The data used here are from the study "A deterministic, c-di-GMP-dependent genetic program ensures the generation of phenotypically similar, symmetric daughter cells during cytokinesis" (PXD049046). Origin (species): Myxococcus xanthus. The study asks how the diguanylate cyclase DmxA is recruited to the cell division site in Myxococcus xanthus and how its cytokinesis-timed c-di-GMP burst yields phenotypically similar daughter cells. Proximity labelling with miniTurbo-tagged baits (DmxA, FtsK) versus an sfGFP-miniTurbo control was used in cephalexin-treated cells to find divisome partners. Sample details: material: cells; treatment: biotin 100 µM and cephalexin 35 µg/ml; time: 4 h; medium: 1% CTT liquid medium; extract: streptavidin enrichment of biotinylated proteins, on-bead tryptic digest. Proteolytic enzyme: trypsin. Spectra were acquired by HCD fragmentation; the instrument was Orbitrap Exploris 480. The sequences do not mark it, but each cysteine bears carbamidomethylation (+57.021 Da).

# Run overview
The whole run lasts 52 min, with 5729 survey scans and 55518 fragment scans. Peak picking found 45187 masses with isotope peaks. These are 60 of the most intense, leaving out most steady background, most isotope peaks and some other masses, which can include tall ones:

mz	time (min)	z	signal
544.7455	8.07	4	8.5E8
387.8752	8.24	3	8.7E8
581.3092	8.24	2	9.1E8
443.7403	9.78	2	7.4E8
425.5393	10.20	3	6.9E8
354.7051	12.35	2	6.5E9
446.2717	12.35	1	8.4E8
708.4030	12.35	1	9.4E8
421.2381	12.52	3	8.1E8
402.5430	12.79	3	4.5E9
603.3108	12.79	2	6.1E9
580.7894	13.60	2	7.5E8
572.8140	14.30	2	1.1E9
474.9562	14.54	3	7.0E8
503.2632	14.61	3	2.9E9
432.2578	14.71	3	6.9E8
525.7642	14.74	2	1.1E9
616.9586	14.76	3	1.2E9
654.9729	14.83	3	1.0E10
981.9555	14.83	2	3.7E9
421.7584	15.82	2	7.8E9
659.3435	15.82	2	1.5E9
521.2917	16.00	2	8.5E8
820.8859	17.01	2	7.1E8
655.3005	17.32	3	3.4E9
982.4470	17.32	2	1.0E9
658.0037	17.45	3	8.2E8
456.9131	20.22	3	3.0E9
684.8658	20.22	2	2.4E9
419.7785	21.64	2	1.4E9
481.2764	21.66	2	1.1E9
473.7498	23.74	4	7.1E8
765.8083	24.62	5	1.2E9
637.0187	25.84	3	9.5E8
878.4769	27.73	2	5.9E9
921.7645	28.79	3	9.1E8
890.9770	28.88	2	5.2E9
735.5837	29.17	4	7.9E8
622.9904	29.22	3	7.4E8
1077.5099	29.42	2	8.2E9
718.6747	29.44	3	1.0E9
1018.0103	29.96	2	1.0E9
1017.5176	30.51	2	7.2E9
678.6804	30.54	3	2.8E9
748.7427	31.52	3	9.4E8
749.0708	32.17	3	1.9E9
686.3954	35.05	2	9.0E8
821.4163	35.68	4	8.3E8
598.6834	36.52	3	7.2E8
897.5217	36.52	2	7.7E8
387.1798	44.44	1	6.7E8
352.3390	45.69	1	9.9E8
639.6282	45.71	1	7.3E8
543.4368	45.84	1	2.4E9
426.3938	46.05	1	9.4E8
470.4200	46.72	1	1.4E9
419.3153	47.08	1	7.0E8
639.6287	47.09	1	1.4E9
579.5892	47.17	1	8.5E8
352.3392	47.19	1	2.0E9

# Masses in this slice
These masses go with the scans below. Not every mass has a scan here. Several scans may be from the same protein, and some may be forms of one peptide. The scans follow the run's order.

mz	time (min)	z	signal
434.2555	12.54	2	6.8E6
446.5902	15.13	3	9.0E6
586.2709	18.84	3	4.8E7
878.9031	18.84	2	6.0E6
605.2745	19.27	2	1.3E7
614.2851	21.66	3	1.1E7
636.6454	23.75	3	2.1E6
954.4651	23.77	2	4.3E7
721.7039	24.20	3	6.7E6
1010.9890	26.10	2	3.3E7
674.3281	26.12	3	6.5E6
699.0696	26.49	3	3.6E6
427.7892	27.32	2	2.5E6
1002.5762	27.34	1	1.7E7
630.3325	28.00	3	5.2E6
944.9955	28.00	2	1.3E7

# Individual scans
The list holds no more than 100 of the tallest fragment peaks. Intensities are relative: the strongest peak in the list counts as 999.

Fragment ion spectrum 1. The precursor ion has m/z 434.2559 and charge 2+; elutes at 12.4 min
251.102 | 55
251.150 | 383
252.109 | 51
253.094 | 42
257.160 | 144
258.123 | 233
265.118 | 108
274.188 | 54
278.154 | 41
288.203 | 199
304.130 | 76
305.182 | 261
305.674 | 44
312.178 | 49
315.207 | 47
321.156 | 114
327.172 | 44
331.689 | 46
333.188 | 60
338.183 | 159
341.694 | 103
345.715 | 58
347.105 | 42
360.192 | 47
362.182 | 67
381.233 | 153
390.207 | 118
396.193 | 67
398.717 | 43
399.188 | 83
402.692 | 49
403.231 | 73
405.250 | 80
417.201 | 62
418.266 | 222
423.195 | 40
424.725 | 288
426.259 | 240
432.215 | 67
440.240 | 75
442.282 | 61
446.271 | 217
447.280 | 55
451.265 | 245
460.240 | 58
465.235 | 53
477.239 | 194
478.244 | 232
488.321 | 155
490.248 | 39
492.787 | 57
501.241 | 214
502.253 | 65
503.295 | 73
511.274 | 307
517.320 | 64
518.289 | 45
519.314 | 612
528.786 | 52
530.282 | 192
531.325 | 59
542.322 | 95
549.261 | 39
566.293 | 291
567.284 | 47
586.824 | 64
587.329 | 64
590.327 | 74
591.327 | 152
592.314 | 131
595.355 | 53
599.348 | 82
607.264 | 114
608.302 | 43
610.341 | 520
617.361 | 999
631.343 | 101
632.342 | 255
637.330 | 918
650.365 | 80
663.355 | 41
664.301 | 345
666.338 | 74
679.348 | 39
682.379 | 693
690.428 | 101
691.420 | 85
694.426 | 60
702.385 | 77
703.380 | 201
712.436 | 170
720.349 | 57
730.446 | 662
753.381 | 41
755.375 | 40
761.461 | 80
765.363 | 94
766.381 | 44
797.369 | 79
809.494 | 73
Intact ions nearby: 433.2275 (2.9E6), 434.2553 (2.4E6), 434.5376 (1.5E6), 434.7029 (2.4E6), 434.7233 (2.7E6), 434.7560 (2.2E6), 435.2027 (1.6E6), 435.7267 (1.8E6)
Sequence: HIETIVR 0.90
From: DNA-directed RNA polymerase subunit beta' (rpoC, Q1D7U2)
Peaks accounted for: 274.19 [y2] | 488.32 [y4] | 617.36 [y5] | 730.45 [y6] | 251.15 [b2] | 257.16 [y2-NH3] | 599.35 [y5-H2O] | 712.44 [y6-H2O] | 362.18 [b3-H2O]
Probable second peptide in the scan: QFISGTGR, charge 2, m/z 433.23; its peaks: 333.19 [y3] | 390.21 [y4] | 477.24 [y5] | 590.33 [y6]

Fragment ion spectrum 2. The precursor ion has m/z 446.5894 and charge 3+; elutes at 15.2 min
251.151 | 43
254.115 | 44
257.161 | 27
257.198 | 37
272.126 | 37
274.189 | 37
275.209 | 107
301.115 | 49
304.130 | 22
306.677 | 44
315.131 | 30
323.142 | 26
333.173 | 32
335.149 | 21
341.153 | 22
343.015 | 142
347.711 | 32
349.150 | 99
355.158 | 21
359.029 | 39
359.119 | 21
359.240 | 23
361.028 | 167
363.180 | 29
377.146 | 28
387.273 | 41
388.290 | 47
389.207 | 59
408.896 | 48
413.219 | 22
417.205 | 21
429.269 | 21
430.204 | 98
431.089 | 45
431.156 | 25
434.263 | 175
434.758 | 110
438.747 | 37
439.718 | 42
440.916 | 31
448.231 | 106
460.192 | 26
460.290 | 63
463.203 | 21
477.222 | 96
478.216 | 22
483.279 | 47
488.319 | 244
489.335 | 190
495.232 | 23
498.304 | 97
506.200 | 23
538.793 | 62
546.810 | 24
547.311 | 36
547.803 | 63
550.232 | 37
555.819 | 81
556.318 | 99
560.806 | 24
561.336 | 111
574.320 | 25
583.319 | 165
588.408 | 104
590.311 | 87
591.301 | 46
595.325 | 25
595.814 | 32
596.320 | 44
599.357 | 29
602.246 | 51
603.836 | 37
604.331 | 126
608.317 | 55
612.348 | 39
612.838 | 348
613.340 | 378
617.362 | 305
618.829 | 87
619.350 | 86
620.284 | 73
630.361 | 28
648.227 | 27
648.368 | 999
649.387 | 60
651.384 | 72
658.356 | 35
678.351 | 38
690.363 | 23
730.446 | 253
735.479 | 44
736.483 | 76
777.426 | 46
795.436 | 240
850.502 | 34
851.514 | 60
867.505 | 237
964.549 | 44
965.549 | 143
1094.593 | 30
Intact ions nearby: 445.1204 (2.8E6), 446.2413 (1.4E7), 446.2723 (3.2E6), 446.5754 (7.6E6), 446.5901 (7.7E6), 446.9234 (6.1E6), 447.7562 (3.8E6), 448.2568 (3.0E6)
Relative to scan 1, the neutral mass is about 470.25 Da heavier. The peaks in common include scan 1's y2, y4, y5 and y6.
Sequence: INDKHIETIVR 0.99
From: DNA-directed RNA polymerase subunit beta' (rpoC, Q1D7U2)
Peaks accounted for: 274.19 [y2] | 387.27 [y3] | 488.32 [y4] | 617.36 [y5] | 730.45 [y6] | 867.51 [y7] | 498.30 [y8++] | 555.82 [y9++] | 612.84 [y10++] | 408.90 [y10+++] | 608.32 [b5] | 257.16 [y2-NH3] | 599.36 [y5-H2O] | 546.81 [y9-H2O++] | 603.84 [y10-H2O++] | 604.33 [y10-NH3++] | 590.31 [b5-H2O] | 440.92 [precursor-NH3+++] | 495.23 [internal-NDKH] | 556.32 [y9++ iso1] | 613.34 [y10++ iso1]
Probable second peptide in the scan: TAAENDFVTLKK, charge 3, m/z 446.24; its peaks: 275.21 [y2] | 388.29 [y3] | 588.41 [y5] | 602.25 [b6] | 735.48 [y6] | 850.50 [y7] | 964.55 [y8]

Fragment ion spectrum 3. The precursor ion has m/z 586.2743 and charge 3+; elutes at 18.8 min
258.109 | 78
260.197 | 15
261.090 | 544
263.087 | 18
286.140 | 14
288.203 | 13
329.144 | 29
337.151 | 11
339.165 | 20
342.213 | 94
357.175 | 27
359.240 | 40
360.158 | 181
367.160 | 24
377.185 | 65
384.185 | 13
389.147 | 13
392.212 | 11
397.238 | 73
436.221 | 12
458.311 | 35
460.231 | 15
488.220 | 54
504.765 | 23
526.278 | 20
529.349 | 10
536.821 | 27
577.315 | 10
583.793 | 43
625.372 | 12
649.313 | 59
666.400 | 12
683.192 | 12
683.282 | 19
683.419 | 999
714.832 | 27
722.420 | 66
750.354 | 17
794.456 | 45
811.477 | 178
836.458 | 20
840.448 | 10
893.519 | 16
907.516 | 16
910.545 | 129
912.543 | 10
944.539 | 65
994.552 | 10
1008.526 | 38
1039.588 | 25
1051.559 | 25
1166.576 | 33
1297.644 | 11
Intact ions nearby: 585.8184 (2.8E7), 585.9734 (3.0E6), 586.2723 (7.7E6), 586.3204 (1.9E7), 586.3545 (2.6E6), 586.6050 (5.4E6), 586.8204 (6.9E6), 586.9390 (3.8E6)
Sequence: AGEAMMDGSANPHDILK 0.90
From: DNA-directed RNA polymerase subunit beta' (rpoC, Q1D7U2)
Peaks accounted for: 260.20 [y2] | 625.37 [y5] | 722.42 [y6] | 836.46 [y7] | 907.52 [y8] | 1051.56 [y10] | 526.28 [y10++] | 1166.58 [y11] | 583.79 [y11++] | 1297.64 [y12] | 649.31 [y12++] | 714.83 [y13++] | 750.35 [y14++] | 258.11 [b3] | 329.14 [b4]
Probable second peptide in the scan: MEVQPGAVALR, charge 2, m/z 585.82; its peaks: 261.09 [b2] | 288.20 [y2] | 359.24 [y3] | 360.16 [b3] | 458.31 [y4] | 488.22 [b4] | 529.35 [y5] | 683.42 [y7] | 811.48 [y8] | 910.55 [y9] | 1039.59 [y10]

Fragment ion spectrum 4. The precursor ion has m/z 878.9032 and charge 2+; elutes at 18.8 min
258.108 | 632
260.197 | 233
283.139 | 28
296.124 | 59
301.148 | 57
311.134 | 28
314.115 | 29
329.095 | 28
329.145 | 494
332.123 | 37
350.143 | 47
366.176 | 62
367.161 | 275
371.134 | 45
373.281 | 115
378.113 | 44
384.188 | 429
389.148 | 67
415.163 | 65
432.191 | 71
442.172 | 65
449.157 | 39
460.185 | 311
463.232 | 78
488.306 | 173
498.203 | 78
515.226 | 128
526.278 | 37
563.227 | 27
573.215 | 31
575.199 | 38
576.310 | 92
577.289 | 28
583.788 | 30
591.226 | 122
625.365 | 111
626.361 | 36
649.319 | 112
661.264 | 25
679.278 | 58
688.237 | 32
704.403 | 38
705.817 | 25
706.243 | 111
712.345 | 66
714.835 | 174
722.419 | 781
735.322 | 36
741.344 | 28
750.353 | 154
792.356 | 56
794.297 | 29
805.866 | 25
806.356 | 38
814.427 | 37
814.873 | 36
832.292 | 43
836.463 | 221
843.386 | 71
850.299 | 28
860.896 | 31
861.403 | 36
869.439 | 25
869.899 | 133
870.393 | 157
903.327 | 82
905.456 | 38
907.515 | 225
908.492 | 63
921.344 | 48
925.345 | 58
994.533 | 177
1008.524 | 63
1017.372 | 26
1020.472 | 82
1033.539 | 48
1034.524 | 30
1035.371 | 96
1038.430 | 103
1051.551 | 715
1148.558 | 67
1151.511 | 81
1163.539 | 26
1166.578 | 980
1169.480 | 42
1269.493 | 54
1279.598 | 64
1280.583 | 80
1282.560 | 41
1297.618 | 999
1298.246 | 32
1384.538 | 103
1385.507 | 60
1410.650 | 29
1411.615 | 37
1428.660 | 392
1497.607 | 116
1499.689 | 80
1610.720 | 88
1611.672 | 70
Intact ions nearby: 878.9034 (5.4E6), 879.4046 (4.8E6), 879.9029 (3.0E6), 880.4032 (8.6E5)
Same neutral mass as scan 3, in a different charge state and at about the same time. Shared peaks include scan 3's y10, y10++, y11, y11++, y12, y12++, y13++ and y14++.
Sequence: AGEAMMDGSANPHDILK 0.99
From: DNA-directed RNA polymerase subunit beta' (rpoC, Q1D7U2)
Peaks accounted for: 260.20 [y2] | 373.28 [y3] | 488.31 [y4] | 625.37 [y5] | 722.42 [y6] | 836.46 [y7] | 994.53 [y9] | 1051.55 [y10] | 526.28 [y10++] | 1166.58 [y11] | 583.79 [y11++] | 1297.62 [y12] | 649.32 [y12++] | 1428.66 [y13] | 714.84 [y13++] | 1499.69 [y14] | 750.35 [y14++] | 814.87 [y15++] | 843.39 [y16++] | 258.11 [b3] | 329.15 [b4] | 460.19 [b5] | 591.23 [b6] | 706.24 [b7] | 850.30 [b9] | 921.34 [b10] | 1035.37 [b11] | 1269.49 [b13] | 1384.54 [b14] | 1497.61 [b15] | 704.40 [y6-H2O] | 1033.54 [y10-H2O] | 1034.52 [y10-NH3] | 1148.56 [y11-H2O] | 1279.60 [y12-H2O] | 1280.58 [y12-NH3] | 1410.65 [y13-H2O] | 1411.62 [y13-NH3] | 705.82 [y13-H2O++] | 741.34 [y14-H2O++] | 806.36 [y15-NH3++] | 311.13 [b4-H2O] | 442.17 [b5-H2O] | 573.22 [b6-H2O] | 688.24 [b7-H2O] | 832.29 [b9-H2O] | 903.33 [b10-H2O] | 1017.37 [b11-H2O] | 301.15 [a4] | 432.19 [a5] | 563.23 [a6] | 869.90 [precursor-H2O++] | 870.39 [precursor-NH3++] | 283.14 [internal-ANP] | 350.14 [internal-PHD] | 366.18 [internal-HDI] | 378.11 [internal-MMD] | 389.15 [internal-GEAM] | 463.23 [internal-PHDI] | 576.31 [internal-PHDIL]

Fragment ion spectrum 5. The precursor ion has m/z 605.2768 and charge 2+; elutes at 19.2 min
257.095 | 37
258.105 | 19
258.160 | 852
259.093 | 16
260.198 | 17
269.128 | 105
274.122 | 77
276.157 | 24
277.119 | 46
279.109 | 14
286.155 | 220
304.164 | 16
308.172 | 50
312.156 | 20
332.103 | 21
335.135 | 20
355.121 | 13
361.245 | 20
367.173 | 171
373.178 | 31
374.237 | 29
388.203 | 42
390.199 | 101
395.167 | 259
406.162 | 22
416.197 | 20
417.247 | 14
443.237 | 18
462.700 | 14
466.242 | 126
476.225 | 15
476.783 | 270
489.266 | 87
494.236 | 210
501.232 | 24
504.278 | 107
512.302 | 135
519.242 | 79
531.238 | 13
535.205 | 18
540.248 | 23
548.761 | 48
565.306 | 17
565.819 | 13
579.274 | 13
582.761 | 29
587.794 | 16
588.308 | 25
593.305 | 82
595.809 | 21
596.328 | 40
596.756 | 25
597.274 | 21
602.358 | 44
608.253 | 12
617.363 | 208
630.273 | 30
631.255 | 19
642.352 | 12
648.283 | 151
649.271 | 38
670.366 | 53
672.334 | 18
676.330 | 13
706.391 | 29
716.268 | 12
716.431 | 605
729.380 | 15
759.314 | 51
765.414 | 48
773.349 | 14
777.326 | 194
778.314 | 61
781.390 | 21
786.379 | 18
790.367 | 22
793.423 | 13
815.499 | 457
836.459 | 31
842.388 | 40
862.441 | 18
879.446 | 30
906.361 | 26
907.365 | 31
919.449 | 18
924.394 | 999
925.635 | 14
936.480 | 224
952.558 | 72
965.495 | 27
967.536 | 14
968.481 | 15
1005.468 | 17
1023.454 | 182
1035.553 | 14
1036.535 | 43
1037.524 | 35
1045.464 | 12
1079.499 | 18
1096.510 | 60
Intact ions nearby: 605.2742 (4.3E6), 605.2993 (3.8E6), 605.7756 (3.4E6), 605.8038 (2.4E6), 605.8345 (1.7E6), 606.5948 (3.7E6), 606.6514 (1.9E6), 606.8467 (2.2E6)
Sequence: WVFEEENEK 0.99
From: DNA-directed RNA polymerase subunit beta' (rpoC, Q1D7U2)
Peaks accounted for: 276.16 [y2] | 390.20 [y3] | 519.24 [y4] | 648.28 [y5] | 777.33 [y6] | 924.39 [y7] | 462.70 [y7++] | 1023.45 [y8] | 286.16 [b2] | 501.23 [y4-H2O] | 630.27 [y5-H2O] | 631.26 [y5-NH3] | 759.31 [y6-H2O] | 907.37 [y7-NH3] | 258.16 [a2] | 596.76 [precursor-NH3++] | 406.16 [internal-FEE] | 535.21 [internal-FEEE]

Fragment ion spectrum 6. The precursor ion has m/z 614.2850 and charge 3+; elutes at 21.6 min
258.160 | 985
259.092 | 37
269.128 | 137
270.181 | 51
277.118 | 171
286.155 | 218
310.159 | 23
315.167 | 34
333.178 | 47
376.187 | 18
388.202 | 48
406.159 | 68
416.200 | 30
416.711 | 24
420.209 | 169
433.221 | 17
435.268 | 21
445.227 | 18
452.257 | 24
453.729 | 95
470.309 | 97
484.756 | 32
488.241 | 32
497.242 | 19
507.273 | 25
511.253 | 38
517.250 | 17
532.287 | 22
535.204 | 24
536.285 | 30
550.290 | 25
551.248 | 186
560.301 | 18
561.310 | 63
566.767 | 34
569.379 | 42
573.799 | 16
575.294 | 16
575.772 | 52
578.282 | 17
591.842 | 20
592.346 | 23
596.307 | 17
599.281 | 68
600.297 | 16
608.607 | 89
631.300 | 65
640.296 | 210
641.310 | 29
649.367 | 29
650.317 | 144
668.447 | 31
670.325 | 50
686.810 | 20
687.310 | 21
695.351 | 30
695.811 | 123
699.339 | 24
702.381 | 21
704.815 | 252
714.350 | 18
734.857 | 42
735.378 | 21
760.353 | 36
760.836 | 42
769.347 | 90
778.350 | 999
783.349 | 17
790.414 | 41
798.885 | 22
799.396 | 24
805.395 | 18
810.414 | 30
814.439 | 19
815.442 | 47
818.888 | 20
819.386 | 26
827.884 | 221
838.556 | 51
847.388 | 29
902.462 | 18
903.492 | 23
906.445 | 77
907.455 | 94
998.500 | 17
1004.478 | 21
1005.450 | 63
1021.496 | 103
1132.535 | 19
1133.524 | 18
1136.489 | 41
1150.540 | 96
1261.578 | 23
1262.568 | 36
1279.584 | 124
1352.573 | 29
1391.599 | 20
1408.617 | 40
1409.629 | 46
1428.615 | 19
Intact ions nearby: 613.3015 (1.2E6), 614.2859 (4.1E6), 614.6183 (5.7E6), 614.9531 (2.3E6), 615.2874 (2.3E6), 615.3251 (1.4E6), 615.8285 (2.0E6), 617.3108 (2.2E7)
Against scan 5, the neutral mass is about 631.29 Da heavier. Shared peaks include that scan's b2. Moved by the same mass: that scan's y2 to 907.46 (y8 here), y3 to 1021.50 (y9 here), y4 to 1150.54 (y10 here), y5 to 1279.58 (y11 here), y6 to 1408.62 (y12 here).
Sequence: WVFEEENEKVMSEGK 0.99
From: DNA-directed RNA polymerase subunit beta' (rpoC, Q1D7U2)
Peaks accounted for: 333.18 [y3] | 420.21 [y4] | 551.25 [y5] | 650.32 [y6] | 907.46 [y8] | 1021.50 [y9] | 511.25 [y9++] | 1150.54 [y10] | 575.77 [y10++] | 1279.58 [y11] | 640.30 [y11++] | 1408.62 [y12] | 704.82 [y12++] | 778.35 [y13++] | 827.88 [y14++] | 286.16 [b2] | 433.22 [b3] | 315.17 [y3-H2O] | 445.23 [y8-H2O++] | 1004.48 [y9-NH3] | 1132.54 [y10-H2O] | 1133.52 [y10-NH3] | 566.77 [y10-H2O++] | 1261.58 [y11-H2O] | 1262.57 [y11-NH3] | 1391.60 [y12-NH3] | 695.81 [y12-H2O++] | 769.35 [y13-H2O++] | 258.16 [a2] | 608.61 [precursor-NH3+++] | 259.09 [internal-EE] | 277.12 [internal-FE] | 376.19 [internal-VFE] | 406.16 [internal-FEE] | 535.20 [internal-FEEE] | 1409.63 [y12 iso1]

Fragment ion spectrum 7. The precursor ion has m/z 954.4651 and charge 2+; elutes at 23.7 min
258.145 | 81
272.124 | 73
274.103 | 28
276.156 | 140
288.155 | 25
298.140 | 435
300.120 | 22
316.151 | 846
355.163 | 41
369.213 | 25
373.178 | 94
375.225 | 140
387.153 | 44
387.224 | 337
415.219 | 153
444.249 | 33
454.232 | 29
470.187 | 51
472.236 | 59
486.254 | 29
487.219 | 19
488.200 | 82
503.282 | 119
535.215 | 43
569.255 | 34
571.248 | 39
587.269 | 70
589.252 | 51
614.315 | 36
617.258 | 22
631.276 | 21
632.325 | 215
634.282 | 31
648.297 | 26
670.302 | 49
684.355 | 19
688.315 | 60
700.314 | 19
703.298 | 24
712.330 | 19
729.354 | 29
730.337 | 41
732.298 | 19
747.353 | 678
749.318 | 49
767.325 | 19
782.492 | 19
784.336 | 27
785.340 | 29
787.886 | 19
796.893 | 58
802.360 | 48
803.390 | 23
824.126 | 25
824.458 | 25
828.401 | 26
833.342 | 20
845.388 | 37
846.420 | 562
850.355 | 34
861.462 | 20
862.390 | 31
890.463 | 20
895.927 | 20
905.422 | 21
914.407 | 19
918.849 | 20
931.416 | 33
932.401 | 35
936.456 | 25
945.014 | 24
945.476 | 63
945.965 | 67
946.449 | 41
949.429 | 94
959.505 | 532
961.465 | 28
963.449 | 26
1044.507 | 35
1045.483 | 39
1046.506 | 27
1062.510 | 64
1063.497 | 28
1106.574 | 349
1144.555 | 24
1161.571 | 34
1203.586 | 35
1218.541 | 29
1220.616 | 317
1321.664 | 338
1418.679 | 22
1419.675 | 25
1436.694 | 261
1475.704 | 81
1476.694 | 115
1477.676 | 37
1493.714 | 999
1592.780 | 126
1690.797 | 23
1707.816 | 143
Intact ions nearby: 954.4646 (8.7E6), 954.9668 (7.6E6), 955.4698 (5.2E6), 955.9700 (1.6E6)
Sequence: VTDVGDTNFLVDEQVEK 0.99
From: DNA-directed RNA polymerase subunit beta' (rpoC, Q1D7U2)
Peaks accounted for: 276.16 [y2] | 375.23 [y3] | 503.28 [y4] | 632.33 [y5] | 747.35 [y6] | 846.42 [y7] | 959.51 [y8] | 1106.57 [y9] | 1220.62 [y10] | 1321.66 [y11] | 1436.69 [y12] | 1493.71 [y13] | 1592.78 [y14] | 796.89 [y14++] | 1707.82 [y15] | 316.15 [b3] | 415.22 [b4] | 472.24 [b5] | 587.27 [b6] | 688.32 [b7] | 802.36 [b8] | 949.43 [b9] | 1062.51 [b10] | 1161.57 [b11] | 258.15 [y2-H2O] | 486.25 [y4-NH3] | 614.32 [y5-H2O] | 1203.59 [y10-NH3] | 1418.68 [y12-H2O] | 1419.68 [y12-NH3] | 1475.70 [y13-H2O] | 1476.69 [y13-NH3] | 787.89 [y14-H2O++] | 895.93 [y16-H2O++] | 298.14 [b3-H2O] | 454.23 [b5-H2O] | 569.26 [b6-H2O] | 670.30 [b7-H2O] | 931.42 [b9-H2O] | 932.40 [b9-NH3] | 1044.51 [b10-H2O] | 1045.48 [b10-NH3] | 1144.56 [b11-NH3] | 288.16 [a3] | 387.22 [a4] | 444.25 [a5] | 272.12 [internal-DVG] | 274.10 [internal-GDT] | 387.15 [internal-DVGD]

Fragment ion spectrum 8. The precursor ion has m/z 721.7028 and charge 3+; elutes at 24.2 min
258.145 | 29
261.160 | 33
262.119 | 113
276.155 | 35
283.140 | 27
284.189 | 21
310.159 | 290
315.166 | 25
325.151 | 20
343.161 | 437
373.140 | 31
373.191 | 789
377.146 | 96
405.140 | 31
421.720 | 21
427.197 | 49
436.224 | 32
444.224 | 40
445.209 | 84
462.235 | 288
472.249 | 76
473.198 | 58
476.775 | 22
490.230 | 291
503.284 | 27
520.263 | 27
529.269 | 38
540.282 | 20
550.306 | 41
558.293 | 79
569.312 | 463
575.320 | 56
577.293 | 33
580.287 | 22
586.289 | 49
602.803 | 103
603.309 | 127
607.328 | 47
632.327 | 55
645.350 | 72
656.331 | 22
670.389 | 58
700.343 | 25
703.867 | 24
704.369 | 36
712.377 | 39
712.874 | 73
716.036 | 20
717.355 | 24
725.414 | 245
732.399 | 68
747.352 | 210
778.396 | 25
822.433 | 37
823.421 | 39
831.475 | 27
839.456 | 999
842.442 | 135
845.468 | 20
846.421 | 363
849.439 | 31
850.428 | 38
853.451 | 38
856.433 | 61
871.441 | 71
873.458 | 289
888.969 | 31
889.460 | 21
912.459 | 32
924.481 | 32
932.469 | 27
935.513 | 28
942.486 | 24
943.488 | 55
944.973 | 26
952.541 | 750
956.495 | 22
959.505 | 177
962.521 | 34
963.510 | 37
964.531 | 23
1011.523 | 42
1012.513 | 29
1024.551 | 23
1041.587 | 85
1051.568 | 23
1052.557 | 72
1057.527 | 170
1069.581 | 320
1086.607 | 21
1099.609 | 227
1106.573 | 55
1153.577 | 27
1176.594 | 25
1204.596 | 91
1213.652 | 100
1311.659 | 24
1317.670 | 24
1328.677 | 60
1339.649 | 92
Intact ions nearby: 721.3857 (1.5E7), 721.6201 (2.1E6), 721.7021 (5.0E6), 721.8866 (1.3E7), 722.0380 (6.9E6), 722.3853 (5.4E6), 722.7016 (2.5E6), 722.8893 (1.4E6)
Compared with scan 7, the neutral mass is about 255.17 Da heavier. Shared peaks include scan 7's y2, y4, y5, y6, y7, y8 and y9. Shifted by that mass: scan 7's b4 to 670.39 (b6 here), b6 to 842.44 (b8 here), b7 to 943.49 (b9 here), b8 to 1057.53 (b10 here), b9 to 1204.60 (b11 here).
Sequence: VRVTDVGDTNFLVDEQVEK 0.99
From: DNA-directed RNA polymerase subunit beta' (rpoC, Q1D7U2)
Peaks accounted for: 276.16 [y2] | 503.28 [y4] | 632.33 [y5] | 747.35 [y6] | 846.42 [y7] | 959.51 [y8] | 1106.57 [y9] | 670.39 [b6] | 842.44 [b8] | 421.72 [b8++] | 943.49 [b9] | 472.25 [b9++] | 1057.53 [b10] | 529.27 [b10++] | 1204.60 [b11] | 602.80 [b11++] | 1317.67 [b12] | 258.15 [y2-H2O] | 942.49 [y8-NH3] | 520.26 [b10-H2O++] | 1176.59 [a11] | 603.31 [b11++ iso1]

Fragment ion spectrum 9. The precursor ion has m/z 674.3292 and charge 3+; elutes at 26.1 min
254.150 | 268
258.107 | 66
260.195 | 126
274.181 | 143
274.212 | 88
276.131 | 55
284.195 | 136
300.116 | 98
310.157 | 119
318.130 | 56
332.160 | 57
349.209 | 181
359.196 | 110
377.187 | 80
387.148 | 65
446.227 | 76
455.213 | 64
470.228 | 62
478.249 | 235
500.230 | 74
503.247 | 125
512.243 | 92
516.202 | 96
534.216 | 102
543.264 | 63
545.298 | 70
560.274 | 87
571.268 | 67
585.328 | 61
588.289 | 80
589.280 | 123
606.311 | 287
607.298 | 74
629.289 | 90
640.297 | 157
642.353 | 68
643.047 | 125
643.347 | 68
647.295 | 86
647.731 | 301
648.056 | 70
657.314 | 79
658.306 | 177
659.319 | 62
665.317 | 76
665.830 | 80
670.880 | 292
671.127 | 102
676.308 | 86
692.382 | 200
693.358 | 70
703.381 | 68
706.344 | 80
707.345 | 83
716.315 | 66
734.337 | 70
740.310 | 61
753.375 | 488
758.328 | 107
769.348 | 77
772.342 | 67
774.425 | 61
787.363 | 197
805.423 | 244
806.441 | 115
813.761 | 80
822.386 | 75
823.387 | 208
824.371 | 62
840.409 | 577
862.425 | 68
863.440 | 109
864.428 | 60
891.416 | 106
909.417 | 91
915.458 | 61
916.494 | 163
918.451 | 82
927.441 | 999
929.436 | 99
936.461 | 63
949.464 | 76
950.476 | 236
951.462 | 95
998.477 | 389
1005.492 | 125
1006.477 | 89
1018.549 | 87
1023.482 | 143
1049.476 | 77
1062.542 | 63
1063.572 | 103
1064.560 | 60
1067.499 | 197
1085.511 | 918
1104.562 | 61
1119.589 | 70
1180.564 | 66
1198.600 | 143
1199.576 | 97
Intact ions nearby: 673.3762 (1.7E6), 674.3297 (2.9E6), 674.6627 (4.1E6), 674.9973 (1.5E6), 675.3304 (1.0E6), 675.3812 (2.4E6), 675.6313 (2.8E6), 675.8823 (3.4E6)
Sequence: ASLSTESFISASSFQETTK 0.99
From: DNA-directed RNA polymerase subunit beta' (rpoC, Q1D7U2)
Peaks accounted for: 349.21 [y3] | 478.25 [y4] | 606.31 [y5] | 753.38 [y6] | 377.19 [y6++] | 840.41 [y7] | 927.44 [y8] | 998.48 [y9] | 1085.51 [y10] | 543.26 [y10++] | 1198.60 [y11] | 359.20 [b4] | 589.28 [b6] | 676.31 [b7] | 823.39 [b8] | 936.46 [b9] | 1023.48 [b10] | 588.29 [y5-H2O] | 822.39 [y7-H2O] | 909.42 [y8-H2O] | 455.21 [y8-H2O++] | 1067.50 [y10-H2O] | 1180.56 [y11-H2O] | 254.15 [b3-H2O] | 571.27 [b6-H2O] | 658.31 [b7-H2O] | 918.45 [b9-H2O] | 1005.49 [b10-H2O] | 258.11 [internal-QE] | 276.13 [internal-FQ] | 300.12 [internal-STE-H2O] | 318.13 [internal-STE]

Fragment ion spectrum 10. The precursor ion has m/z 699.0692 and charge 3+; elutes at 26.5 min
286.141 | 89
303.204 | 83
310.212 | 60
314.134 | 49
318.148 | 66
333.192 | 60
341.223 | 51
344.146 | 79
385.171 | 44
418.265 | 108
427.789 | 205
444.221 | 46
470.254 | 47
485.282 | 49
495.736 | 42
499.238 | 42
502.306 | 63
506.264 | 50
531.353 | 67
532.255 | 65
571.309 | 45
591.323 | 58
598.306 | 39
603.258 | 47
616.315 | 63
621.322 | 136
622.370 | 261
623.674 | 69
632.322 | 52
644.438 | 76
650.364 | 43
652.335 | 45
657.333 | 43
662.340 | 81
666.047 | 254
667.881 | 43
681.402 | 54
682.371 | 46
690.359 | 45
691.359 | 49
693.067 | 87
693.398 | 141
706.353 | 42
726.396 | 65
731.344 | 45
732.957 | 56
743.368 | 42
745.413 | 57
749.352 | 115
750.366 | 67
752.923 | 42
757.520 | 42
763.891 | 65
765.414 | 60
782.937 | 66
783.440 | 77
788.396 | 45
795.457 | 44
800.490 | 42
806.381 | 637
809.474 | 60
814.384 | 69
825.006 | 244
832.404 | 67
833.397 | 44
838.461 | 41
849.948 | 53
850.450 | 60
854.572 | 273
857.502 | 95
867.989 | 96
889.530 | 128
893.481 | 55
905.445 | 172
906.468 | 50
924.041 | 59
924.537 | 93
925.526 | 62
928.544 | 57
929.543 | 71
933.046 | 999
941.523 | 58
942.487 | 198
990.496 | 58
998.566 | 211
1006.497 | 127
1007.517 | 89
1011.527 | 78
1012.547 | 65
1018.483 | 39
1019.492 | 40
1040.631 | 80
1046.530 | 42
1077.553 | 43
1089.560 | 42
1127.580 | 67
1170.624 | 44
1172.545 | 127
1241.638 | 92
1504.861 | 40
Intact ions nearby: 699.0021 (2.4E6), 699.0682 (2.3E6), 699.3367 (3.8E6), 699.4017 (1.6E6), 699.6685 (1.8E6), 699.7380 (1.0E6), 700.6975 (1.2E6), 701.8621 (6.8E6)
Sequence: VMSEGKRPAVGEPLLLGITK 0.99
From: DNA-directed RNA polymerase subunit beta' (rpoC, Q1D7U2)
Peaks accounted for: 418.27 [y4] | 531.35 [y5] | 644.44 [y6] | 757.52 [y7] | 854.57 [y8] | 427.79 [y8++] | 1040.63 [y10] | 825.01 [y16++] | 889.53 [y17++] | 933.05 [y18++] | 622.37 [y18+++] | 998.57 [y19++] | 666.05 [y19+++] | 318.15 [b3] | 788.40 [b7] | 1241.64 [b12] | 621.32 [b12++] | 726.40 [b14++] | 782.94 [b15++] | 867.99 [b17++] | 924.54 [b18++] | 924.04 [y18-H2O++] | 693.07 [precursor-H2O+++] | 693.40 [precursor-NH3+++] | 286.14 [internal-VGE] | 783.44 [b15++ iso1]
Probable second peptide in the scan: VGAGTMVDTWATVGSCAQVGK, charge 3, m/z 699.01; its peaks: 303.20 [y3] | 616.32 [b7] | 731.34 [b8] | 806.38 [y8] | 905.45 [y9] | 1006.50 [y10]

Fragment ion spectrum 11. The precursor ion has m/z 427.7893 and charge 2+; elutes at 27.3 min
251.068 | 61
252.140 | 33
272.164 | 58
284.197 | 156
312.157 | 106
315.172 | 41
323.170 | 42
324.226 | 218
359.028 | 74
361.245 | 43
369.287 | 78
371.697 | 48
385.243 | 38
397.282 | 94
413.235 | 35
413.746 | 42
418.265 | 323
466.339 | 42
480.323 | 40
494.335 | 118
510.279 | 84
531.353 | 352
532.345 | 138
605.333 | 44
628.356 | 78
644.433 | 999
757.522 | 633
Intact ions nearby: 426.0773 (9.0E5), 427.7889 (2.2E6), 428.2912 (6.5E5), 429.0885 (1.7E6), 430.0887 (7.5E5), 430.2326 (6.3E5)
Compared with scan 10, this peptide measures about 1240.62 Da lighter. The peaks in common include scan 10's y4, y5, y6 and y7.
Sequence: PLLLGITK 0.99
From: DNA-directed RNA polymerase subunit beta' (rpoC, Q1D7U2)
Peaks accounted for: 361.25 [y3] | 418.27 [y4] | 531.35 [y5] | 644.43 [y6] | 757.52 [y7] | 324.23 [b3] | 494.34 [b5] | 466.34 [a5] | 284.20 [internal-LLG] | 385.24 [internal-LGIT] | 397.28 [internal-LLLG]

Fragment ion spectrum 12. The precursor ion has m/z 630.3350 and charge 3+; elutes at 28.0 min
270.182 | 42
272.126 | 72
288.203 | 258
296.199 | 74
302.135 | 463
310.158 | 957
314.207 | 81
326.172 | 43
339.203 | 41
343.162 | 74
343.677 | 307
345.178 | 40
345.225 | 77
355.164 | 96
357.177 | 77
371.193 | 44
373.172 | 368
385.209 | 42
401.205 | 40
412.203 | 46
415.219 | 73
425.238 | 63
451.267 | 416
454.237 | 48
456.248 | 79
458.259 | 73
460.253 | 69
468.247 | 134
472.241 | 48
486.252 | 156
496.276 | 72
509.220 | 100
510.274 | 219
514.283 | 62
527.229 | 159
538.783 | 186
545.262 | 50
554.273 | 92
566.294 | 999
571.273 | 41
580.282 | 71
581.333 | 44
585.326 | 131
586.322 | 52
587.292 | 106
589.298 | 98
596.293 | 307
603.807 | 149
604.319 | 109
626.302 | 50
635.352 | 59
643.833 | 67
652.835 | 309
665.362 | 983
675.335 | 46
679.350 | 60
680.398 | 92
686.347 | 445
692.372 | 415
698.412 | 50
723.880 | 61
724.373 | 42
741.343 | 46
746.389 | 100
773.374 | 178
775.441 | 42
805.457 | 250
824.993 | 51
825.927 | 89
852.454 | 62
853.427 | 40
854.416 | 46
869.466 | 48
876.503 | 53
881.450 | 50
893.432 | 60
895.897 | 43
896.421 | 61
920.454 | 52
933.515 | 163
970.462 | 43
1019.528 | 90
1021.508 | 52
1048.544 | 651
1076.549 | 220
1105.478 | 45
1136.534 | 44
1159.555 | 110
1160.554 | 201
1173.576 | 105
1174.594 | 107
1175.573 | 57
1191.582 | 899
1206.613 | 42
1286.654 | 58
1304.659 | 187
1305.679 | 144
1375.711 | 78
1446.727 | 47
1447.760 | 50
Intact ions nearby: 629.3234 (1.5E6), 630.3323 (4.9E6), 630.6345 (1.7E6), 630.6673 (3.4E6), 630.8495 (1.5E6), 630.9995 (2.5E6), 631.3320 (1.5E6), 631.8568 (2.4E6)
Sequence: VLTEAAIN(+0.98)GK(+226.08)VDYLR 0.90
From: DNA-directed RNA polymerase subunit beta' (rpoC, Q1D7U2)
Peaks accounted for: 288.20 [y2] | 451.27 [y3] | 566.29 [y4] | 665.36 [y5] | 1019.53 [y6] | 510.27 [y6++] | 1076.55 [y7] | 538.78 [y7++] | 1191.58 [y8] | 596.29 [y8++] | 1304.66 [y9] | 652.84 [y9++] | 1375.71 [y10] | 1446.73 [y11] | 723.88 [y11++] | 314.21 [b3] | 514.28 [b5] | 585.33 [b6] | 698.41 [b7] | 1173.58 [y8-H2O] | 587.29 [y8-H2O++] | 1286.65 [y9-H2O] | 643.83 [y9-H2O++] | 679.35 [y10-H2O++] | 296.20 [b3-H2O] | 425.24 [b4-H2O] | 496.28 [b5-H2O] | 680.40 [b7-H2O] | 852.45 [b9-H2O] | 853.43 [b9-NH3] | 1206.61 [b10-H2O] | 603.81 [b10-H2O++] | 1305.68 [b11-H2O] | 272.13 [internal-EAA] | 302.14 [internal-TEA] | 357.18 [internal-AIN(+0.98)G] | 371.19 [internal-AAIN(+0.98)] | 373.17 [internal-TEAA] | 385.21 [internal-EAAI] | 412.20 [internal-GK(+226.08)] | 415.22 [internal-LTEA] | 527.23 [internal-N(+0.98)GK(+226.08)]

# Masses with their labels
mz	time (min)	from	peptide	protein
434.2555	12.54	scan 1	HIETIVR	rpoC
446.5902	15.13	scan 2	INDKHIETIVR	rpoC
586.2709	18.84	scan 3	AGEAMMDGSANPHDILK	rpoC
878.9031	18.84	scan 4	AGEAMMDGSANPHDILK	rpoC
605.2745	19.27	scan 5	WVFEEENEK	rpoC
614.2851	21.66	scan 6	WVFEEENEKVMSEGK	rpoC
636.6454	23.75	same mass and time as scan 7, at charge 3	VTDVGDTNFLVDEQVEK	rpoC
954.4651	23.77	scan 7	VTDVGDTNFLVDEQVEK	rpoC
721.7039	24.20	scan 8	VRVTDVGDTNFLVDEQVEK	rpoC
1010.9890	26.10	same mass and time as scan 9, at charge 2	ASLSTESFISASSFQETTK	rpoC
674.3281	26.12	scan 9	ASLSTESFISASSFQETTK	rpoC
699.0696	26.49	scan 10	VMSEGKRPAVGEPLLLGITK	rpoC
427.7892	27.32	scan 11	PLLLGITK	rpoC
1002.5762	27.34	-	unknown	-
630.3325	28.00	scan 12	VLTEAAIN(+0.98)GK(+226.08)VDYLR	rpoC
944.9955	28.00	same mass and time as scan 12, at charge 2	VLTEAAIN(+0.98)GK(+226.08)VDYLR	rpoC

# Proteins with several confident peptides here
- Scans 1, 2, 3, 4, 5, 6, 7, 8, 9, 10, 11 and 12: 11 peptides of DNA-directed RNA polymerase subunit beta' (rpoC, Q1D7U2). These scans cover residues 1197-1213, 1239-1249 and 1255-1336 of its 1403 residues.